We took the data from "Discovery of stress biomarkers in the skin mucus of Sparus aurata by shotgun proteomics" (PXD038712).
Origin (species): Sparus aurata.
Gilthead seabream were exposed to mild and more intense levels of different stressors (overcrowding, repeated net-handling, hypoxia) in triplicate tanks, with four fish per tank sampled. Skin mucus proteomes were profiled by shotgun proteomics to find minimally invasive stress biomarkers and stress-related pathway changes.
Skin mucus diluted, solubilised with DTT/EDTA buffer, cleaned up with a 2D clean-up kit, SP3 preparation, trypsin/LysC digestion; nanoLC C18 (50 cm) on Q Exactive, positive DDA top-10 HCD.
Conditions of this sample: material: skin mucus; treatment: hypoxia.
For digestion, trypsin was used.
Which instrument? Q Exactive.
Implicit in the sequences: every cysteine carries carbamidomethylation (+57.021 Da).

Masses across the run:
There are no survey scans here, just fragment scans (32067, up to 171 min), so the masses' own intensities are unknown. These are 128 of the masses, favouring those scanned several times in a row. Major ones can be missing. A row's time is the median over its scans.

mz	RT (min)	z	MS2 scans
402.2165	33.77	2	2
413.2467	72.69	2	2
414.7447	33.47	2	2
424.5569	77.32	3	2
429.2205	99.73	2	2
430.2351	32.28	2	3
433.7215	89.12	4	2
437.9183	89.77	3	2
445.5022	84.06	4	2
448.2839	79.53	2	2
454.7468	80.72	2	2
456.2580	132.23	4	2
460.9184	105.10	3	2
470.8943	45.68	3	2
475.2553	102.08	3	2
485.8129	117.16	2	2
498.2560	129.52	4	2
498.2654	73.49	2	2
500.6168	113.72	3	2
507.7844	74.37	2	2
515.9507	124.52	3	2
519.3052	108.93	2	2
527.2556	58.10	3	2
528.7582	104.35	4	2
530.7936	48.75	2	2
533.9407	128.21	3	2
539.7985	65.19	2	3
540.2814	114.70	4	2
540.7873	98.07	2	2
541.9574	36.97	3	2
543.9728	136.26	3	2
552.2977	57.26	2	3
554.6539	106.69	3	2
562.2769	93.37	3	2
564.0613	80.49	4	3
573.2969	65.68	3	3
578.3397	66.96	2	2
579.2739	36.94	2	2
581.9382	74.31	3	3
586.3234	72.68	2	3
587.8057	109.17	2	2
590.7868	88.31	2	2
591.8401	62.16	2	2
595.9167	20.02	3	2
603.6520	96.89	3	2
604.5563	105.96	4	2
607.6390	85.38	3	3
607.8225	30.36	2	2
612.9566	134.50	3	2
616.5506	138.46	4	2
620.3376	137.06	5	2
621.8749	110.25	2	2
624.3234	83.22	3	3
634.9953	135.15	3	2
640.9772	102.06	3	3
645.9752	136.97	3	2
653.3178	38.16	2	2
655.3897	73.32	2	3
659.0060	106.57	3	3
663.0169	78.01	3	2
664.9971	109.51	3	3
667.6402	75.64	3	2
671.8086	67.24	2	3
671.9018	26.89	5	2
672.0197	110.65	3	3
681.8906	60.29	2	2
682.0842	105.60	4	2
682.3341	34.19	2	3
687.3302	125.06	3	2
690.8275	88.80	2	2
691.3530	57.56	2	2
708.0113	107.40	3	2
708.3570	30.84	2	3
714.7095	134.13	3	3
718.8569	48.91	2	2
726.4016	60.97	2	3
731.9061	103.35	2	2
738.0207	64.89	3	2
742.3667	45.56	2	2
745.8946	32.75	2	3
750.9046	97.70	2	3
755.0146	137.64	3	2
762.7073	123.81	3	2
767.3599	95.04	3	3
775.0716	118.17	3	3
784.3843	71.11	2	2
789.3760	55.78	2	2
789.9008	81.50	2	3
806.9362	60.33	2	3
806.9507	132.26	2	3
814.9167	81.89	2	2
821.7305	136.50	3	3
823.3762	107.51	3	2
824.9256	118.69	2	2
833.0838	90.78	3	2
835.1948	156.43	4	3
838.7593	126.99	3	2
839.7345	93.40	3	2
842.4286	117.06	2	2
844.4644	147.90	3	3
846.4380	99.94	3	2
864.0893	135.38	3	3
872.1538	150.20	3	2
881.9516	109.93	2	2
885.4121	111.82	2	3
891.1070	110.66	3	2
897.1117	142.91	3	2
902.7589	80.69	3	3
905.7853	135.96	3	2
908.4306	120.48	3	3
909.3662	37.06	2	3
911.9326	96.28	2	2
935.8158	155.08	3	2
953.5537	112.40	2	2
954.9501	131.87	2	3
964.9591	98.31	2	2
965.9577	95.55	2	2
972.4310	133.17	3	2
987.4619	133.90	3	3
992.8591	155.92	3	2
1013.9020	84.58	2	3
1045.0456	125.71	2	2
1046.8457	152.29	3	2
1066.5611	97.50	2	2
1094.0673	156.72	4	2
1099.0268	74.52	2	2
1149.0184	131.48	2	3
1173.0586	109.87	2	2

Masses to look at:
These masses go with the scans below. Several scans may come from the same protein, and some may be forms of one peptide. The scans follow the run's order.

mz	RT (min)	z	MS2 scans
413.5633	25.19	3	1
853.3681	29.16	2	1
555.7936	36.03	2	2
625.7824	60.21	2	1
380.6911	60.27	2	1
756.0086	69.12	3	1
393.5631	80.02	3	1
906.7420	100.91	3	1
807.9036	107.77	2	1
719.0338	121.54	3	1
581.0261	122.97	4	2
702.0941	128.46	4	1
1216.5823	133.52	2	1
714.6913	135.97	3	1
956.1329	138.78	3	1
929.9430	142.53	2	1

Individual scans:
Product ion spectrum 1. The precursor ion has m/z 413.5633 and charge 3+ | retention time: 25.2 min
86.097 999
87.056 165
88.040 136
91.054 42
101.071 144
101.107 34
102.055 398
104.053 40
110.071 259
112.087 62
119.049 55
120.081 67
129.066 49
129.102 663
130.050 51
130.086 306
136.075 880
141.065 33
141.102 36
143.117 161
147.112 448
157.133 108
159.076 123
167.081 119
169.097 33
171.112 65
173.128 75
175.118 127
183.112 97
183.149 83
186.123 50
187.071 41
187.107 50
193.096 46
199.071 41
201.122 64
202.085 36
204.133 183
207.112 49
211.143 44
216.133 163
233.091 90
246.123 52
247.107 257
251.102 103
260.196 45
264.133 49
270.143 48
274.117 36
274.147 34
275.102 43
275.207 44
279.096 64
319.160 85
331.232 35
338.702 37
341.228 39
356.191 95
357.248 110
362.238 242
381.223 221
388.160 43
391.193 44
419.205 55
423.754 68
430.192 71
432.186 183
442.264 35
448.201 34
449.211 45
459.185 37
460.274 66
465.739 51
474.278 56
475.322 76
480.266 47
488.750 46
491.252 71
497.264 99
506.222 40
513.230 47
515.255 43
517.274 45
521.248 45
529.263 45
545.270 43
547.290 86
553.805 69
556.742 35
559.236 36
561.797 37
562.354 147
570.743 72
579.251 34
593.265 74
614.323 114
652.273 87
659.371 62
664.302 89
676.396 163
Top hit: QYTGINSISKK
How sure: 99%
Peak identities: 86.10 -> imm(L/I), 87.06 -> imm(N), 101.07 -> a1, 101.11 -> imm(K), 129.10 -> y1-H2O, 130.09 -> y1-NH3, 136.08 -> imm(Y), 147.11 -> y1, 264.13 -> a2, 274.12 -> b2-H2O, 275.10 -> b2-NH3, 275.21 -> y2, 338.70 -> y6^2, 362.24 -> y3, 423.75 -> y8^2, 432.19 -> b4-H2O, 474.28 -> y9^2, 475.32 -> y4, 545.27 -> b5-H2O, 562.35 -> y5, 659.37 -> y6-NH3, 676.40 -> y6

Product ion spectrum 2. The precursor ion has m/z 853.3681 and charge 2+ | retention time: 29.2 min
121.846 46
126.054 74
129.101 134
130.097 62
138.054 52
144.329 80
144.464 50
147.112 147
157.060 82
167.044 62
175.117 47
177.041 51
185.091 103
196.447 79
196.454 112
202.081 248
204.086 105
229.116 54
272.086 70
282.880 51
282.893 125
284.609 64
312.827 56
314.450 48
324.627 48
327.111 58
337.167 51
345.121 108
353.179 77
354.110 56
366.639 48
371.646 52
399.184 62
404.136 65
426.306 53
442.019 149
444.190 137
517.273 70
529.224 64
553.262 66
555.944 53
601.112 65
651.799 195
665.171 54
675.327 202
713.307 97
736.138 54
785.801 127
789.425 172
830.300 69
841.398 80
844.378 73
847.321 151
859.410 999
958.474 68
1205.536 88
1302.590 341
Top hit: SNSDPSCVPSPTGSADK
How sure: 90%
Peak identities: 129.10 -> y1-H2O, 147.11 -> y1, 185.09 -> internal PS, 202.08 -> b2, 272.09 -> b3-NH3, 327.11 -> internal PSC-H2O, 345.12 -> internal PSC, 404.14 -> b4, 444.19 -> internal PSCV, 529.22 -> internal PTGSAD, 651.80 -> y13^2, 675.33 -> y7, 830.30 -> b8-NH3, 841.40 -> y9-H2O, 847.32 -> b8, 859.41 -> y9, 958.47 -> y10, 1205.54 -> y12, 1302.59 -> y13

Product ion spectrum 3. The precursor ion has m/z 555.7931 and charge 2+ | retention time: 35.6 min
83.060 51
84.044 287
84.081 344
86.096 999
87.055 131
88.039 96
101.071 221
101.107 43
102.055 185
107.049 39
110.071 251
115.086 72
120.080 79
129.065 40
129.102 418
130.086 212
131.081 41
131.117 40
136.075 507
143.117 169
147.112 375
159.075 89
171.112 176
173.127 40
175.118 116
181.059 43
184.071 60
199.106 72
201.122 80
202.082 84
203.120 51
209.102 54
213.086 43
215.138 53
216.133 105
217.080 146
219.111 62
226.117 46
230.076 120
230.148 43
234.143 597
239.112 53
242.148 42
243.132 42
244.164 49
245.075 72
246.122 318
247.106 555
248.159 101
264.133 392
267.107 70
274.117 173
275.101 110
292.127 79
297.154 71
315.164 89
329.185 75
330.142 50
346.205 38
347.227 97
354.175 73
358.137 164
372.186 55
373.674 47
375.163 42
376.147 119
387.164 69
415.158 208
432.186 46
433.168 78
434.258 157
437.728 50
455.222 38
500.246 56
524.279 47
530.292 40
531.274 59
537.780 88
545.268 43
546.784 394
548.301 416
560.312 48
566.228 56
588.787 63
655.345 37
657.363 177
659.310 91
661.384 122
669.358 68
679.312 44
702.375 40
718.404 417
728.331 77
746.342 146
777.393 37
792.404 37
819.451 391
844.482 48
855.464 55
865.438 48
Relative to scan 1, the neutral mass is about 128.10 Da lighter. Shared peaks include that scan's y1. Moved by the same mass: that scan's y3 to 234.14 (y2 here), y4 to 347.23 (y3 here), y5 to 434.26 (y4 here), y6 to 548.30 (y5 here).
Top hit: QYTGINSISK
How sure: 99%
Peak identities: 84.04 -> imm(Q-NH3), 84.08 -> imm(K-NH3), 86.10 -> imm(L/I), 87.06 -> imm(N), 101.07 -> a1, 101.11 -> imm(K), 129.10 -> y1-H2O, 130.09 -> y1-NH3, 131.08 -> internal TG-CO, 136.08 -> imm(Y), 143.12 -> internal GI-CO, 147.11 -> y1, 159.08 -> internal TG, 171.11 -> internal GI, 173.13 -> internal SI-CO, 184.07 -> internal NS-H2O, 201.12 -> internal SI, 202.08 -> internal NS, 216.13 -> y2-H2O, 234.14 -> y2, 264.13 -> a2, 274.12 -> b2-H2O, 275.10 -> b2-NH3, 292.13 -> b2, 297.15 -> internal INS-H2O, 315.16 -> internal INS, 347.23 -> y3, 372.19 -> internal GINS, 375.16 -> b3-H2O, 376.15 -> b3-NH3, 432.19 -> b4-H2O, 433.17 -> b4-NH3, 434.26 -> y4, 530.29 -> y5-H2O, 531.27 -> y5-NH3, 545.27 -> b5-H2O, 546.78 -> prec-H2O^2, 548.30 -> y5, 659.31 -> b6-H2O, 661.38 -> y6, 718.40 -> y7, 746.34 -> b7-H2O, 819.45 -> y8

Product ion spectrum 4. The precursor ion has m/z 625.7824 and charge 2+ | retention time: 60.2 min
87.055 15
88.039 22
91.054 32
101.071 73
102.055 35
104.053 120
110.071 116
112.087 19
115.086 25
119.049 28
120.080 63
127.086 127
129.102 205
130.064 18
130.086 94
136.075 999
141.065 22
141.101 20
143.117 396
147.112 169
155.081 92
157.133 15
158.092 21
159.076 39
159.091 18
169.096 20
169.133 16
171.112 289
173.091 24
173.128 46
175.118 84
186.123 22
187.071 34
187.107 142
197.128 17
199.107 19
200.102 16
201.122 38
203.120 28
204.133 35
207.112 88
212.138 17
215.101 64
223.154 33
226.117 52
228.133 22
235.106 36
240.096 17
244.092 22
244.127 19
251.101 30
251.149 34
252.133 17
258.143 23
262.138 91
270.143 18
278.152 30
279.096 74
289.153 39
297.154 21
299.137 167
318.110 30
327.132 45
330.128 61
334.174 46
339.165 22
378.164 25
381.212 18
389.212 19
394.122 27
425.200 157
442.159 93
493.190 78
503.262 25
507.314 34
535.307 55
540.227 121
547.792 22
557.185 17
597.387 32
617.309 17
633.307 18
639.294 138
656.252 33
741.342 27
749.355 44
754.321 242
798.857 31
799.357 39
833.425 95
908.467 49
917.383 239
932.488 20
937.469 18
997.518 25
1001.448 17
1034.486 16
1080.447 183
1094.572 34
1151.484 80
Top hit: VAYYDVDYDK
How sure: 99%
Peak identities: 88.04 -> imm(D), 129.10 -> y1-H2O, 130.09 -> y1-NH3, 136.08 -> imm(Y), 143.12 -> a2, 147.11 -> y1, 171.11 -> b2, 187.11 -> internal DV-CO, 207.11 -> internal AY-CO, 215.10 -> internal DV, 235.11 -> internal AY, 244.13 -> y2-H2O, 251.10 -> internal YD-CO, 262.14 -> y2, 279.10 -> internal YD, 299.14 -> internal YY-CO, 327.13 -> internal YY, 330.13 -> internal DVD, 334.17 -> b3, 378.16 -> internal YDV, 394.12 -> internal DYD, 425.20 -> y3, 442.16 -> internal YYD, 493.19 -> internal YDVD, 540.23 -> y4, 639.29 -> y5, 754.32 -> y6, 917.38 -> y7, 1080.45 -> y8, 1151.48 -> y9

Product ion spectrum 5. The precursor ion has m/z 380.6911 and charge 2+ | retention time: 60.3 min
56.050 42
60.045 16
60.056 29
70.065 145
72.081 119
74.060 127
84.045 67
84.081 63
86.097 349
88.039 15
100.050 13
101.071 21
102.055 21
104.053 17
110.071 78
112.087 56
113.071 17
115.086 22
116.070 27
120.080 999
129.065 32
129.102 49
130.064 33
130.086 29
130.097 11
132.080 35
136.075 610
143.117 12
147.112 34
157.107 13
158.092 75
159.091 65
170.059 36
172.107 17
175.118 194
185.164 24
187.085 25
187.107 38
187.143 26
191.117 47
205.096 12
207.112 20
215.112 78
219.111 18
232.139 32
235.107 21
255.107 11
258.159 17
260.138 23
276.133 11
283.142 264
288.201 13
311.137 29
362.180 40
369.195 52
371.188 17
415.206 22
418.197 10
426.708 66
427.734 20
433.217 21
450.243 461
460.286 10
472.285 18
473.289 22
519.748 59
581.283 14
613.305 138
Top hit: unknown

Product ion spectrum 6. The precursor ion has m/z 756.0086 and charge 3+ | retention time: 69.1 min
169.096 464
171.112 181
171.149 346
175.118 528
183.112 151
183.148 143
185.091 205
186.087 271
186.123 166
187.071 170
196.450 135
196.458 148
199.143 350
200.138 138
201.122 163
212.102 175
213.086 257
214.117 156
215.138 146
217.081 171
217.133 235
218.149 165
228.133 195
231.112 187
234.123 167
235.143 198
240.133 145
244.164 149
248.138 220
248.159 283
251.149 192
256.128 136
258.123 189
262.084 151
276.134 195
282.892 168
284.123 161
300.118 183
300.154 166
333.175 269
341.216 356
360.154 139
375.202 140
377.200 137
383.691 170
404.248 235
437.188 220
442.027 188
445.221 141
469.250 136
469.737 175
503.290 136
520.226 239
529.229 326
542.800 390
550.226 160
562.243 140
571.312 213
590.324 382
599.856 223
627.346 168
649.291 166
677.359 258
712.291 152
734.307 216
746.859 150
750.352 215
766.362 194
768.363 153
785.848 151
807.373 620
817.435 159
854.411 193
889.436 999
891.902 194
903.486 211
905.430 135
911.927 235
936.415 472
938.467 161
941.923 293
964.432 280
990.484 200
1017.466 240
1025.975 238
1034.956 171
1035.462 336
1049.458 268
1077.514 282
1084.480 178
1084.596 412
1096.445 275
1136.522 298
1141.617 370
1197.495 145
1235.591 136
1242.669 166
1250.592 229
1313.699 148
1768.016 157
Top hit: PKHEFEVAMTCEGCSGAVTR
How sure: 90%
Peak identities: 175.12 -> y1, 469.74 -> b8^2, 503.29 -> y5, 590.32 -> y6, 750.35 -> y7, 768.36 -> b6, 807.37 -> y8, 936.42 -> y9, 938.47 -> b8, 1096.45 -> y10, 1197.50 -> y11

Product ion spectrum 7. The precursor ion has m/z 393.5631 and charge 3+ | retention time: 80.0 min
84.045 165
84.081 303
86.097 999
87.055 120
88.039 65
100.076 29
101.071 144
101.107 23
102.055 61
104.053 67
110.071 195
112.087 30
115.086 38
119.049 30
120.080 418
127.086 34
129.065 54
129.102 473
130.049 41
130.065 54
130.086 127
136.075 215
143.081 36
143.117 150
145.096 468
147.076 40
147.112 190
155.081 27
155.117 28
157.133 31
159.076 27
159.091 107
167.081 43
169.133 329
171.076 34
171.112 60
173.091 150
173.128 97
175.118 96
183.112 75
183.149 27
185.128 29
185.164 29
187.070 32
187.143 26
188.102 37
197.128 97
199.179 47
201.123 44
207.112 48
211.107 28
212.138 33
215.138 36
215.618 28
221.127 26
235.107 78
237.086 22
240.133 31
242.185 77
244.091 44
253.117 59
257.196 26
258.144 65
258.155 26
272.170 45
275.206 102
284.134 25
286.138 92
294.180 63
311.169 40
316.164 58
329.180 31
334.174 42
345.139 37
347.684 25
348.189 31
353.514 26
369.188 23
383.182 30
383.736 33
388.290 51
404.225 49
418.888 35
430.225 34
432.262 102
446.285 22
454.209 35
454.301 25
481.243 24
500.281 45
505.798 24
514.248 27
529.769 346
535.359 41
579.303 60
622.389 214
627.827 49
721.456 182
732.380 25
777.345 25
Top hit: TADGIVSFLKK
How sure: 99%
Peak identities: 84.08 -> imm(K-NH3), 86.10 -> imm(L/I), 88.04 -> imm(D), 101.11 -> imm(K), 120.08 -> imm(F), 129.10 -> y1-H2O, 130.09 -> y1-NH3, 145.10 -> a2, 147.11 -> y1, 155.08 -> b2-H2O, 173.09 -> b2, 244.09 -> internal ADG, 257.20 -> y2-H2O, 275.21 -> y2, 286.14 -> internal DGI, 316.16 -> internal VSF-H2O, 334.17 -> internal VSF, 345.14 -> b4, 348.19 -> internal SFL, 388.29 -> y3, 446.29 -> y8^2, 535.36 -> y4, 622.39 -> y5, 721.46 -> y6

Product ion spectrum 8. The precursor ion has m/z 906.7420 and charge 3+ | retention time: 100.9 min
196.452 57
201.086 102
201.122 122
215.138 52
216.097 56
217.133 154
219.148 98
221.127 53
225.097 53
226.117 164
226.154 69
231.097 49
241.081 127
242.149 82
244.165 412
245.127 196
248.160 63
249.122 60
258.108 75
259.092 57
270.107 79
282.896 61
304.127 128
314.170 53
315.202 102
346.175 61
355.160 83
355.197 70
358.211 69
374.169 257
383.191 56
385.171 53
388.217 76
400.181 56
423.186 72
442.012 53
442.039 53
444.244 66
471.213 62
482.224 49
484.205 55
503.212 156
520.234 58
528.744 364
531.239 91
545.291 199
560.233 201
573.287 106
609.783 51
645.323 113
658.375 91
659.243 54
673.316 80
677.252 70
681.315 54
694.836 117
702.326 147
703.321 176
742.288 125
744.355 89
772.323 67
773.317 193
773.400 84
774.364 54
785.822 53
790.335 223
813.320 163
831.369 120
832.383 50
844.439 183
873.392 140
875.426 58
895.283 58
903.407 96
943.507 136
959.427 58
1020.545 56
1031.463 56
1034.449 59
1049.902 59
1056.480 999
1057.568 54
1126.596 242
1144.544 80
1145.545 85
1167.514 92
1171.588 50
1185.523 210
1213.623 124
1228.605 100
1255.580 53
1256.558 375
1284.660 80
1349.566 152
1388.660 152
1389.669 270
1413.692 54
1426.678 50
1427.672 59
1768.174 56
Top hit: ISNTDCVPFEEGLAEPQEEEEAPK
How sure: 99%
Peak identities: 201.12 -> b2, 226.15 -> y2-H2O, 242.15 -> internal GLA, 244.17 -> y2, 314.17 -> internal LAE, 315.20 -> y3, 355.16 -> internal EPQ, 374.17 -> internal PFE, 444.24 -> y4, 471.21 -> y8-H2O^2, 484.21 -> internal EPQE, 503.21 -> internal PFEE, 520.23 -> y9-NH3^2, 528.74 -> y9^2, 531.24 -> b5, 560.23 -> internal PFEEG, 573.29 -> y5, 673.32 -> internal PFEEGL, 702.33 -> y6, 742.29 -> internal PQEEEE, 772.32 -> b7-H2O, 773.32 -> b7-NH3, 790.34 -> b7, 831.37 -> y7, 959.43 -> y8, 1034.45 -> b9, 1056.48 -> y9, 1167.51 -> y10-H2O, 1185.52 -> y10, 1256.56 -> y11, 1349.57 -> b12
Likely also present: SSFTPFLQEAPSAEGDK, charge 2, m/z 905.93; its peaks: 423.19 -> b4, 703.32 -> y7, 774.36 -> y8, 903.41 -> y9, 1031.46 -> y10, 1144.54 -> y11, 1388.66 -> y13

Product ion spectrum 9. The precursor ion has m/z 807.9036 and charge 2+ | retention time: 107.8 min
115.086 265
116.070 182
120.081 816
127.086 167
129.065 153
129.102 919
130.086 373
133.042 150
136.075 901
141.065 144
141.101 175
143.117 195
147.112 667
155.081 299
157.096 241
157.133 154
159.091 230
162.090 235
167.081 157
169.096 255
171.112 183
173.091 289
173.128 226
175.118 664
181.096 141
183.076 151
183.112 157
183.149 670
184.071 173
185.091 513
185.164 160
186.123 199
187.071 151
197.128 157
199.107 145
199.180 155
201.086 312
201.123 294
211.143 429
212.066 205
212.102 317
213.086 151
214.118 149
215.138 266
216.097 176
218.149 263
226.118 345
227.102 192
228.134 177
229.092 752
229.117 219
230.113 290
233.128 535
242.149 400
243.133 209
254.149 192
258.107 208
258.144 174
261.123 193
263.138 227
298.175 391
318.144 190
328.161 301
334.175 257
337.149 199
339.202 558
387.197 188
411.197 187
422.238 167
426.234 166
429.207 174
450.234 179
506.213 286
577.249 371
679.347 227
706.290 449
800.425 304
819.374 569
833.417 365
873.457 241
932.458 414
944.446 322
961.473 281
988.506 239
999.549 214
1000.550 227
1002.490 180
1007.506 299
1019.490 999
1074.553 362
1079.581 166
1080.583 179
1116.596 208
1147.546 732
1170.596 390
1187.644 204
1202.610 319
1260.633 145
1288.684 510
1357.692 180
Top hit: EGAPLQSLLEACGNR
How sure: 90%
Peak identities: 133.04 -> imm(C(cam)), 175.12 -> y1, 187.07 -> b2, 226.12 -> internal GAP, 230.11 -> a3, 258.11 -> b3, 337.15 -> b4-H2O, 339.20 -> internal PLQ, 426.23 -> internal PLQS, 450.23 -> b5-H2O, 506.21 -> y4, 577.25 -> y5, 679.35 -> y12^2, 706.29 -> y6, 819.37 -> y7, 932.46 -> y8, 1019.49 -> y9, 1147.55 -> y10, 1260.63 -> y11, 1357.69 -> y12

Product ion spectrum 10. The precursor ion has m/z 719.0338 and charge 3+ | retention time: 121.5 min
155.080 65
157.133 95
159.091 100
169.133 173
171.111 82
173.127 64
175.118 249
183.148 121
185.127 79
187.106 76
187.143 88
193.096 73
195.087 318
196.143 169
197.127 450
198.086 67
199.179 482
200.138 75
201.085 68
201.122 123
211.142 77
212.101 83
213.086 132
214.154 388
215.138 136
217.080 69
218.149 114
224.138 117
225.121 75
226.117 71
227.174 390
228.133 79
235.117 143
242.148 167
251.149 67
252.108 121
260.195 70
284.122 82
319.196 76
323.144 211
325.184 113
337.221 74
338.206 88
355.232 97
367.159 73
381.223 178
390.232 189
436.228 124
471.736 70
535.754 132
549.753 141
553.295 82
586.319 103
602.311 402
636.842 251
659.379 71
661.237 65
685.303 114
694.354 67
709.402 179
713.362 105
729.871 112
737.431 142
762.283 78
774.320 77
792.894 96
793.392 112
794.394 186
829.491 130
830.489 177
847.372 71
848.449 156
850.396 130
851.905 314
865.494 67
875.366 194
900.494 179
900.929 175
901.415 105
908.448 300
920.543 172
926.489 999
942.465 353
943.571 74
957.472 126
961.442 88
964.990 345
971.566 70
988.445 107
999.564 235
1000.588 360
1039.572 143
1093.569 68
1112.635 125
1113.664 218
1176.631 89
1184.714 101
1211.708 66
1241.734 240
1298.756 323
Top hit: QLLTDFCTHLPNLPDATAK
How sure: 99%
Peak identities: 187.11 -> y4-NH3^2, 200.14 -> y2-H2O, 201.12 -> y2-NH3, 214.15 -> a2, 218.15 -> y2, 224.14 -> b2-H2O, 225.12 -> b2-NH3, 242.15 -> b2, 284.12 -> internal PDA, 319.20 -> y3, 325.18 -> internal LPN, 337.22 -> b3-H2O, 338.21 -> b3-NH3, 355.23 -> b3, 390.23 -> y4, 549.75 -> b9-H2O^2, 553.30 -> b5-H2O, 602.31 -> y6, 792.89 -> y14^2, 793.39 -> y14^2 isotope, 850.40 -> y15^2, 900.93 -> y16^2, 926.49 -> y9, 957.47 -> y17^2, 961.44 -> b8-H2O, 1039.57 -> y10, 1176.63 -> y11
Likely also present: HGGALGLGLAALGTAR, charge 2, m/z 717.91; its peaks: 175.12 -> y1, 195.09 -> b2, 252.11 -> b3, 323.14 -> b4, 436.23 -> b5, 659.38 -> y7

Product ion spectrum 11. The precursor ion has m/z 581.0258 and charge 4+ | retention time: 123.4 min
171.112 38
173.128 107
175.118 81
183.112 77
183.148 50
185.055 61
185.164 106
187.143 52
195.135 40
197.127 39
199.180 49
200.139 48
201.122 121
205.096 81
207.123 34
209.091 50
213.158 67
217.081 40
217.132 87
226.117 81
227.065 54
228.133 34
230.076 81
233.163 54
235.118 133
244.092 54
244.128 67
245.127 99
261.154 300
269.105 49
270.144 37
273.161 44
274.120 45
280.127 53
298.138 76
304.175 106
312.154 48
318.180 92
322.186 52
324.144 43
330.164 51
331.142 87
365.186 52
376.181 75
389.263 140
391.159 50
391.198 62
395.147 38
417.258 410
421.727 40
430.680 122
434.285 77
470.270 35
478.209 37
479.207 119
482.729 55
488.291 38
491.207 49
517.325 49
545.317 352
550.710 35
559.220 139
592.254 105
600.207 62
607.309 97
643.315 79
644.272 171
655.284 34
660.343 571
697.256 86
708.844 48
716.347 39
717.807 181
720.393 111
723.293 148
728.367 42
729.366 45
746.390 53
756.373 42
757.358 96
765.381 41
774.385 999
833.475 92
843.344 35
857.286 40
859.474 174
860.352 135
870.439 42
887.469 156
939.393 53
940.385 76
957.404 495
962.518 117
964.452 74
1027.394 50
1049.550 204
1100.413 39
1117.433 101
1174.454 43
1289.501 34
Top hit: RFIQDNIFGICPHMTDDNK
How sure: 99%
Peak identities: 171.11 -> internal GI, 200.14 -> internal NI-CO, 205.10 -> internal FG, 207.12 -> internal PH-CO, 217.08 -> internal TD, 228.13 -> internal NI, 230.08 -> internal DN, 235.12 -> internal PH, 244.09 -> internal QD, 244.13 -> y2-NH3, 261.15 -> y2, 269.11 -> internal HM, 273.16 -> b4^2, 274.12 -> internal IC, 304.18 -> b2, 318.18 -> internal IFG, 331.14 -> internal GIC, 376.18 -> y3, 389.26 -> a3, 395.15 -> internal CPH, 417.26 -> b3, 430.68 -> y7^2, 478.21 -> internal FGIC, 479.21 -> y8^2, 491.21 -> y4, 517.33 -> a4, 545.32 -> b4, 550.71 -> y9-NH3^2, 559.22 -> y9^2, 592.25 -> y5, 643.32 -> b5-NH3, 644.27 -> y11^2, 660.34 -> b5, 697.26 -> internal PHMTDD, 717.81 -> y12^2, 723.29 -> y6, 746.39 -> a6, 756.37 -> b6-H2O, 757.36 -> b6-NH3, 774.39 -> b6, 859.47 -> a7, 860.35 -> y7, 870.44 -> b7-NH3, 887.47 -> b7, 939.39 -> y8-H2O, 940.39 -> y8-NH3, 957.40 -> y8, 964.45 -> b16-H2O^2, 1100.41 -> y9-NH3, 1117.43 -> y9

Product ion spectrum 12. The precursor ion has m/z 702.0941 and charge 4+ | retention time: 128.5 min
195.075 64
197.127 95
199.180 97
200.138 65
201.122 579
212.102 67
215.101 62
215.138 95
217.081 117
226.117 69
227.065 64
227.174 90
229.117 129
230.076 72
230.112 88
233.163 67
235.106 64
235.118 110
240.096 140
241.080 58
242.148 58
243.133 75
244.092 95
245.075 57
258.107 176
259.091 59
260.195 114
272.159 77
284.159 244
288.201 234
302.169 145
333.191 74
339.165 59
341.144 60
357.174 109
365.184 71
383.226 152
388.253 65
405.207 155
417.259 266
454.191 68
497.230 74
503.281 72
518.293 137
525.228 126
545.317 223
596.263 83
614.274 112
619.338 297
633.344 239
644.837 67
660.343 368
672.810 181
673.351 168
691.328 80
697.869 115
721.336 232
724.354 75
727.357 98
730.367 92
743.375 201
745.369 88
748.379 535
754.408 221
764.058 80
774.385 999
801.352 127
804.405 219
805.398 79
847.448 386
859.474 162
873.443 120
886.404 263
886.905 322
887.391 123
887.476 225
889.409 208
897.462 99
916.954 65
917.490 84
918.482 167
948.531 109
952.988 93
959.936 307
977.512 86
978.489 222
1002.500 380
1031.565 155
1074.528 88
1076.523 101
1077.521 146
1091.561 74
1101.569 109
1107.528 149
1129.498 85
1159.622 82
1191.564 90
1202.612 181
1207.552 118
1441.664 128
Relative to scan 11, the neutral mass is about 484.27 Da heavier. The peaks in common include scan 11's b3, b4, b5, b6 and b7. Shifted by that mass, divided by the ion's charge: that scan's y5 to 1076.52 (y9 here), y6 to 1207.55 (y10 here), y7^2 to 672.81 (y11^2 here), y8 to 1441.66 (y12 here), y8^2 to 721.34 (y12^2 here).
Top hit: RFIQDNIFGICPHMTDDNKDQLK
How sure: 99%
Peak identities: 260.20 -> y2, 357.17 -> internal IQD, 388.25 -> y3, 417.26 -> b3, 503.28 -> y4, 545.32 -> b4, 660.34 -> b5, 672.81 -> y11^2, 721.34 -> y12^2, 774.39 -> b6, 801.35 -> y13^2, 859.47 -> a7, 886.40 -> y15^2, 886.91 -> y15^2 isotope, 887.48 -> b7, 959.94 -> y16^2, 1074.53 -> b9-NH3, 1076.52 -> y9, 1091.56 -> b9, 1207.55 -> y10, 1441.66 -> y12

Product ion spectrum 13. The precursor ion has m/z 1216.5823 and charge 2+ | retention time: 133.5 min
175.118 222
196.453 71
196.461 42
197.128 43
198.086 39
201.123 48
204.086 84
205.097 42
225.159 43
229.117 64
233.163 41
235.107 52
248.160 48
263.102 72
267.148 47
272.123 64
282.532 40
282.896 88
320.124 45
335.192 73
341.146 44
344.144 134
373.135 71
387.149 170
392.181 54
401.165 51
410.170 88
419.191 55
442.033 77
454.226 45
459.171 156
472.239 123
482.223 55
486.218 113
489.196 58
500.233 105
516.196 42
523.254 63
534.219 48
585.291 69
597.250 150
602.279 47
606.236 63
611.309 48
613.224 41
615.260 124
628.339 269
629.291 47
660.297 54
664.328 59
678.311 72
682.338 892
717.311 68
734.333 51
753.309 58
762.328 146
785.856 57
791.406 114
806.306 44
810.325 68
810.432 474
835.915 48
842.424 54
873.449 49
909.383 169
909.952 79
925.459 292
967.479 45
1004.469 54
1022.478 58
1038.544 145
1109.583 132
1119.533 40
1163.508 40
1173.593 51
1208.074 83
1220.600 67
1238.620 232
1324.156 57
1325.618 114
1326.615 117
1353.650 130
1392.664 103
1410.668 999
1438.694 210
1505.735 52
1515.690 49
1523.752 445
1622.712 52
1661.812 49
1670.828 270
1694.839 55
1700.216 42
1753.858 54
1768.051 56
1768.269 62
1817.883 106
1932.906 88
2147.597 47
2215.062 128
Top hit: GVDDLDFFIGDEAIDKPSYSTK
How sure: 99%
Peak identities: 201.12 -> internal DL-CO, 229.12 -> internal DL, 235.11 -> internal DF-CO, 248.16 -> y2, 263.10 -> internal DF, 272.12 -> b3, 335.19 -> y3, 344.14 -> internal DDL, 373.14 -> internal GDEA, 387.15 -> b4, 410.17 -> internal DFF, 459.17 -> internal DDLD, 472.24 -> a5, 482.22 -> b5-H2O, 500.23 -> b5, 523.25 -> internal LDFF, 585.29 -> y5, 597.25 -> b6-H2O, 615.26 -> b6, 664.33 -> y6-H2O, 682.34 -> y6, 734.33 -> a7, 762.33 -> b7, 810.43 -> y7, 835.92 -> y15^2, 925.46 -> y8, 1004.47 -> b9-H2O, 1022.48 -> b9, 1038.54 -> y9, 1109.58 -> y10, 1220.60 -> y11-H2O, 1238.62 -> y11, 1353.65 -> y12, 1392.66 -> y13-H2O, 1410.67 -> y13, 1505.74 -> y14-H2O, 1523.75 -> y14, 1622.71 -> b15, 1670.83 -> y15, 1817.88 -> y16, 1932.91 -> y17

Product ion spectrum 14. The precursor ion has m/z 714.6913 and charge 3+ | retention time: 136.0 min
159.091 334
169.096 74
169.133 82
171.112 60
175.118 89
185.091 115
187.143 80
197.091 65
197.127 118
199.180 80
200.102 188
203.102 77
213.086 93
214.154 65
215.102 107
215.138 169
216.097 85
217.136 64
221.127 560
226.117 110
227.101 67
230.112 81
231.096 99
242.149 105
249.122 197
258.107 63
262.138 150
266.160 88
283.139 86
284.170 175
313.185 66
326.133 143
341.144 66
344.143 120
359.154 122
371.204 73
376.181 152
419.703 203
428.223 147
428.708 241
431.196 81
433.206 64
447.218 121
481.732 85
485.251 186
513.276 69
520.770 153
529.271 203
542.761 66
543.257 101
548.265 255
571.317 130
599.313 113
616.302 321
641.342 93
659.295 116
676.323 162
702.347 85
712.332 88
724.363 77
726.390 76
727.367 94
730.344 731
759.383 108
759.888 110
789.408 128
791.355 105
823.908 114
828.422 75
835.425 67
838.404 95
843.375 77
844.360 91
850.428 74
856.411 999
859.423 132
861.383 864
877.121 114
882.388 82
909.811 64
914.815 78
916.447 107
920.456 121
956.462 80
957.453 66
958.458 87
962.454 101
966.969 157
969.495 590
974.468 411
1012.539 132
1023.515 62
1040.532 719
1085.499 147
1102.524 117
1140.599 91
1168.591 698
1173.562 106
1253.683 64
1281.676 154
Top hit: [+42.0106]-ATEVRQELAQLMNSTGSHK
How sure: 99%
Peak identities: 197.09 -> b2-H2O, 200.10 -> internal AQ, 203.10 -> internal TE-CO, 213.09 -> internal TE-H2O, 214.15 -> internal QL-CO, 215.10 -> b2, 230.11 -> internal QE-CO, 231.10 -> internal TE, 242.15 -> internal QL, 258.11 -> internal QE, 266.16 -> y2-H2O, 284.17 -> y2, 313.19 -> internal LAQ, 326.13 -> b3-H2O, 344.14 -> b3, 371.20 -> y3, 419.70 -> b7-H2O^2, 428.22 -> y4, 428.71 -> b7^2, 431.20 -> y8^2, 485.25 -> b8^2, 513.28 -> internal EVRQ, 520.77 -> b9^2, 529.27 -> y5, 542.76 -> y10-H2O^2, 543.26 -> y10-NH3^2, 571.32 -> a5, 599.31 -> b5, 616.30 -> y6, 641.34 -> b11^2, 712.33 -> y7-H2O, 727.37 -> b6, 730.34 -> y7, 828.42 -> a7, 838.40 -> b7-H2O, 843.38 -> y8-H2O, 844.36 -> y8-NH3, 850.43 -> y15^2, 856.41 -> b7, 861.38 -> y8, 956.46 -> y9-H2O, 969.50 -> b8, 974.47 -> y9, 1012.54 -> a9, 1023.52 -> b9-NH3, 1040.53 -> b9, 1085.50 -> y10-NH3, 1102.52 -> y10, 1140.60 -> a10, 1168.59 -> b10, 1173.56 -> y11, 1253.68 -> a11, 1281.68 -> b11
Likely also present: TFTTQETITNAESARDWLLQTANDK, charge 4, m/z 714.35; its peaks: 249.12 -> b2, 262.14 -> y2, 376.18 -> y3, 447.22 -> y4, 548.27 -> y5, 676.32 -> y6, 789.41 -> y7

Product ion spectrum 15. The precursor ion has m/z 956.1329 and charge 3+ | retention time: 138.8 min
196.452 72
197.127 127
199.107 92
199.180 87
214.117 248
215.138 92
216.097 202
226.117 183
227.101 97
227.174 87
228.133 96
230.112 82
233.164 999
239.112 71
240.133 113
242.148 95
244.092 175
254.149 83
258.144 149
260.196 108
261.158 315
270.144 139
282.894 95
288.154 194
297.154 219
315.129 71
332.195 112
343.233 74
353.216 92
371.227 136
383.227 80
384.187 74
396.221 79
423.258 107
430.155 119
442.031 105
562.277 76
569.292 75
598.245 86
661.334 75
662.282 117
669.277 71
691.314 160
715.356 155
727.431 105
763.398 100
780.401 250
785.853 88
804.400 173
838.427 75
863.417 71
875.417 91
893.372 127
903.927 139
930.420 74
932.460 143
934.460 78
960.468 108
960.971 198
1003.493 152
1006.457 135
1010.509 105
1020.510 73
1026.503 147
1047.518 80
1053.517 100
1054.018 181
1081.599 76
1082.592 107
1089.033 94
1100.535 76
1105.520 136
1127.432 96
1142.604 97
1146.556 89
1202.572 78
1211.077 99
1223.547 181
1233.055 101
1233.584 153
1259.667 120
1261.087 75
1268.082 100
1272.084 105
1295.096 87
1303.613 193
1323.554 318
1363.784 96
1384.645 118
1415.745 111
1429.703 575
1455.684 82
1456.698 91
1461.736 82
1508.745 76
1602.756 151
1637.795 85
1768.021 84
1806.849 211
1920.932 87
Top hit: FIADQDASVIGFFADDKSTSQAEYLK
How sure: 99%
Peak identities: 233.16 -> a2, 240.13 -> internal ASV-H2O, 258.14 -> internal ASV, 260.20 -> y2, 261.16 -> b2, 315.13 -> internal ADQ, 332.20 -> b3, 371.23 -> internal ASVI, 423.26 -> y3, 430.16 -> internal ADQD, 569.29 -> y10-NH3^2, 838.43 -> y7, 875.42 -> y15^2, 903.93 -> y16^2, 930.42 -> b9-NH3, 960.47 -> y17^2, 960.97 -> y17^2 isotope, 1006.46 -> b19-NH3^2, 1026.50 -> y9, 1053.52 -> y19^2, 1054.02 -> y19^2 isotope, 1089.03 -> y20^2, 1146.56 -> y21^2, 1268.08 -> y23^2, 1295.10 -> b24-H2O^2, 1303.61 -> y24^2, 1384.65 -> y12, 1455.68 -> y13, 1456.70 -> y13 isotope, 1602.76 -> y14, 1806.85 -> y16

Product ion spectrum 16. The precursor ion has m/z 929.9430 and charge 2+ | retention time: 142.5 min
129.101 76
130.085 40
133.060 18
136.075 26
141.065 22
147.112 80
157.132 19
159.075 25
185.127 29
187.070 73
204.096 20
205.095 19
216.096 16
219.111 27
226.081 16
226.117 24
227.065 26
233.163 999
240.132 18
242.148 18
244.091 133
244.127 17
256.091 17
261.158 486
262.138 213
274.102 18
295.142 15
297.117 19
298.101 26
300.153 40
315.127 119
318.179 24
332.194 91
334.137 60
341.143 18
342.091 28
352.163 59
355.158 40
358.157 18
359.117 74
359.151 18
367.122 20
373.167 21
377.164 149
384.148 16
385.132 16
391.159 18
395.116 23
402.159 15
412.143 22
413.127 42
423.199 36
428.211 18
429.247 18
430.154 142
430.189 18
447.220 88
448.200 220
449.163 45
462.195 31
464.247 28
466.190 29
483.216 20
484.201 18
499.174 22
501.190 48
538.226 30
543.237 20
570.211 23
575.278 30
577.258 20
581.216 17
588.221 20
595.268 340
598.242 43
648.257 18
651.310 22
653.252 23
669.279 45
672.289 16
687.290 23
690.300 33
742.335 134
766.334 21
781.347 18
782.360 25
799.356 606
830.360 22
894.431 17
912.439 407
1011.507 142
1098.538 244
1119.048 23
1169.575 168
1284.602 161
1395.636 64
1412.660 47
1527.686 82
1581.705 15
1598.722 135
Against scan 15, this peptide measures about 1007.51 Da lighter. Shared peaks include that scan's b2 and b3. Moved by the same mass: scan 15's y16 to 799.36 (y7 here).
Top hit: FIADQDASVIGFFADDK
How sure: 99%
Peak identities: 129.10 -> y1-H2O, 130.09 -> y1-NH3, 141.07 -> internal AS-H2O, 147.11 -> y1, 157.13 -> internal IA-CO, 159.08 -> internal AS, 185.13 -> internal IA, 187.07 -> internal AD, 205.10 -> internal GF, 216.10 -> internal DQ-CO, 219.11 -> internal FA, 233.16 -> a2, 244.09 -> internal DQ, 244.13 -> y2-H2O, 256.09 -> internal DAS-H2O, 261.16 -> b2, 262.14 -> y2, 274.10 -> internal DAS, 295.14 -> internal FF, 300.15 -> internal IAD, 315.13 -> internal ADQ, 318.18 -> internal IGF, 332.19 -> b3, 334.14 -> internal FAD, 352.16 -> internal GFF, 359.12 -> internal DQD, 359.15 -> y3-H2O, 373.17 -> internal DASV, 377.16 -> y3, 402.16 -> internal QDAS, 423.20 -> internal GFFA, 428.21 -> internal IADQ, 430.15 -> internal ADQD, 430.19 -> y4-H2O, 447.22 -> b4, 448.20 -> y4, 449.16 -> internal FADD, 575.28 -> b5, 577.26 -> y5-H2O, 595.27 -> y5, 672.29 -> b6-H2O, 690.30 -> b6, 742.34 -> y6, 781.35 -> y7-H2O, 799.36 -> y7, 830.36 -> b8-H2O, 894.43 -> y8-H2O, 912.44 -> y8, 1011.51 -> y9, 1098.54 -> y10, 1169.58 -> y11, 1284.60 -> y12, 1395.64 -> y13-NH3, 1412.66 -> y13, 1527.69 -> y14, 1581.71 -> y15-NH3, 1598.72 -> y15

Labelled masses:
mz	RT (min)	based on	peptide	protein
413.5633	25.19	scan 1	QYTGINSISKK	Uncharacterized protein (A0A671WX96)
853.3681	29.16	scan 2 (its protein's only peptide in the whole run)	SNSDPSCVPSPTGSADK	Circularly permutated Ras protein 1-like (A0A671W6B8) (rests on one peptide)
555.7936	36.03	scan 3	QYTGINSISK	Uncharacterized protein (A0A671WX96)
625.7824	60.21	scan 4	VAYYDVDYDK	PDIA3
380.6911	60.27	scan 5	not assigned	-
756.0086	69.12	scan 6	PKHEFEVAMTCEGCSGAVTR	atox1
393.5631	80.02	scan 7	TADGIVSFLKK	PDIA3
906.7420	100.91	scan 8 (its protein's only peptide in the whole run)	ISNTDCVPFEEGLAEPQEEEEAPK	SLU7 (rests on one peptide)
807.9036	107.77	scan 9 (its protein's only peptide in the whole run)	EGAPLQSLLEACGNR	AIG1-type G domain-containing protein (A0A671YX76) (rests on one peptide)
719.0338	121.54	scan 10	QLLTDFCTHLPNLPDATAK	COPS4
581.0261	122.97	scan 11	RFIQDNIFGICPHMTDDNK	PDIA3
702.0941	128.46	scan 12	RFIQDNIFGICPHMTDDNKDQLK	PDIA3
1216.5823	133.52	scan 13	GVDDLDFFIGDEAIDKPSYSTK	Uncharacterized protein (A0A671WX96)
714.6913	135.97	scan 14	[+42.0106]-ATEVRQELAQLMNSTGSHK	COPS4
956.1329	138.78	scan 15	FIADQDASVIGFFADDKSTSQAEYLK	PDIA3
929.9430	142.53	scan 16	FIADQDASVIGFFADDK	PDIA3

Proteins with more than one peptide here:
- Scans 1, 3 and 13: 3 peptides of Uncharacterized protein (LOC115576991, A0A671WX96). These scans cover residues 54-75 and 288-298 of its 451 residues.
- Scans 4, 7, 11, 12, 15 and 16: 6 peptides of Protein disulfide-isomerase (PDIA3, A0A671XUZ4). These scans cover residues 113-123, 141-166, 227-249 and 255-264 of its 504 residues.
- Scans 10 and 14: 2 peptides of COP9 signalosome complex subunit 4 (COPS4, A0A671WM11). These scans cover residues 2-20 and 64-82 of its 406 residues.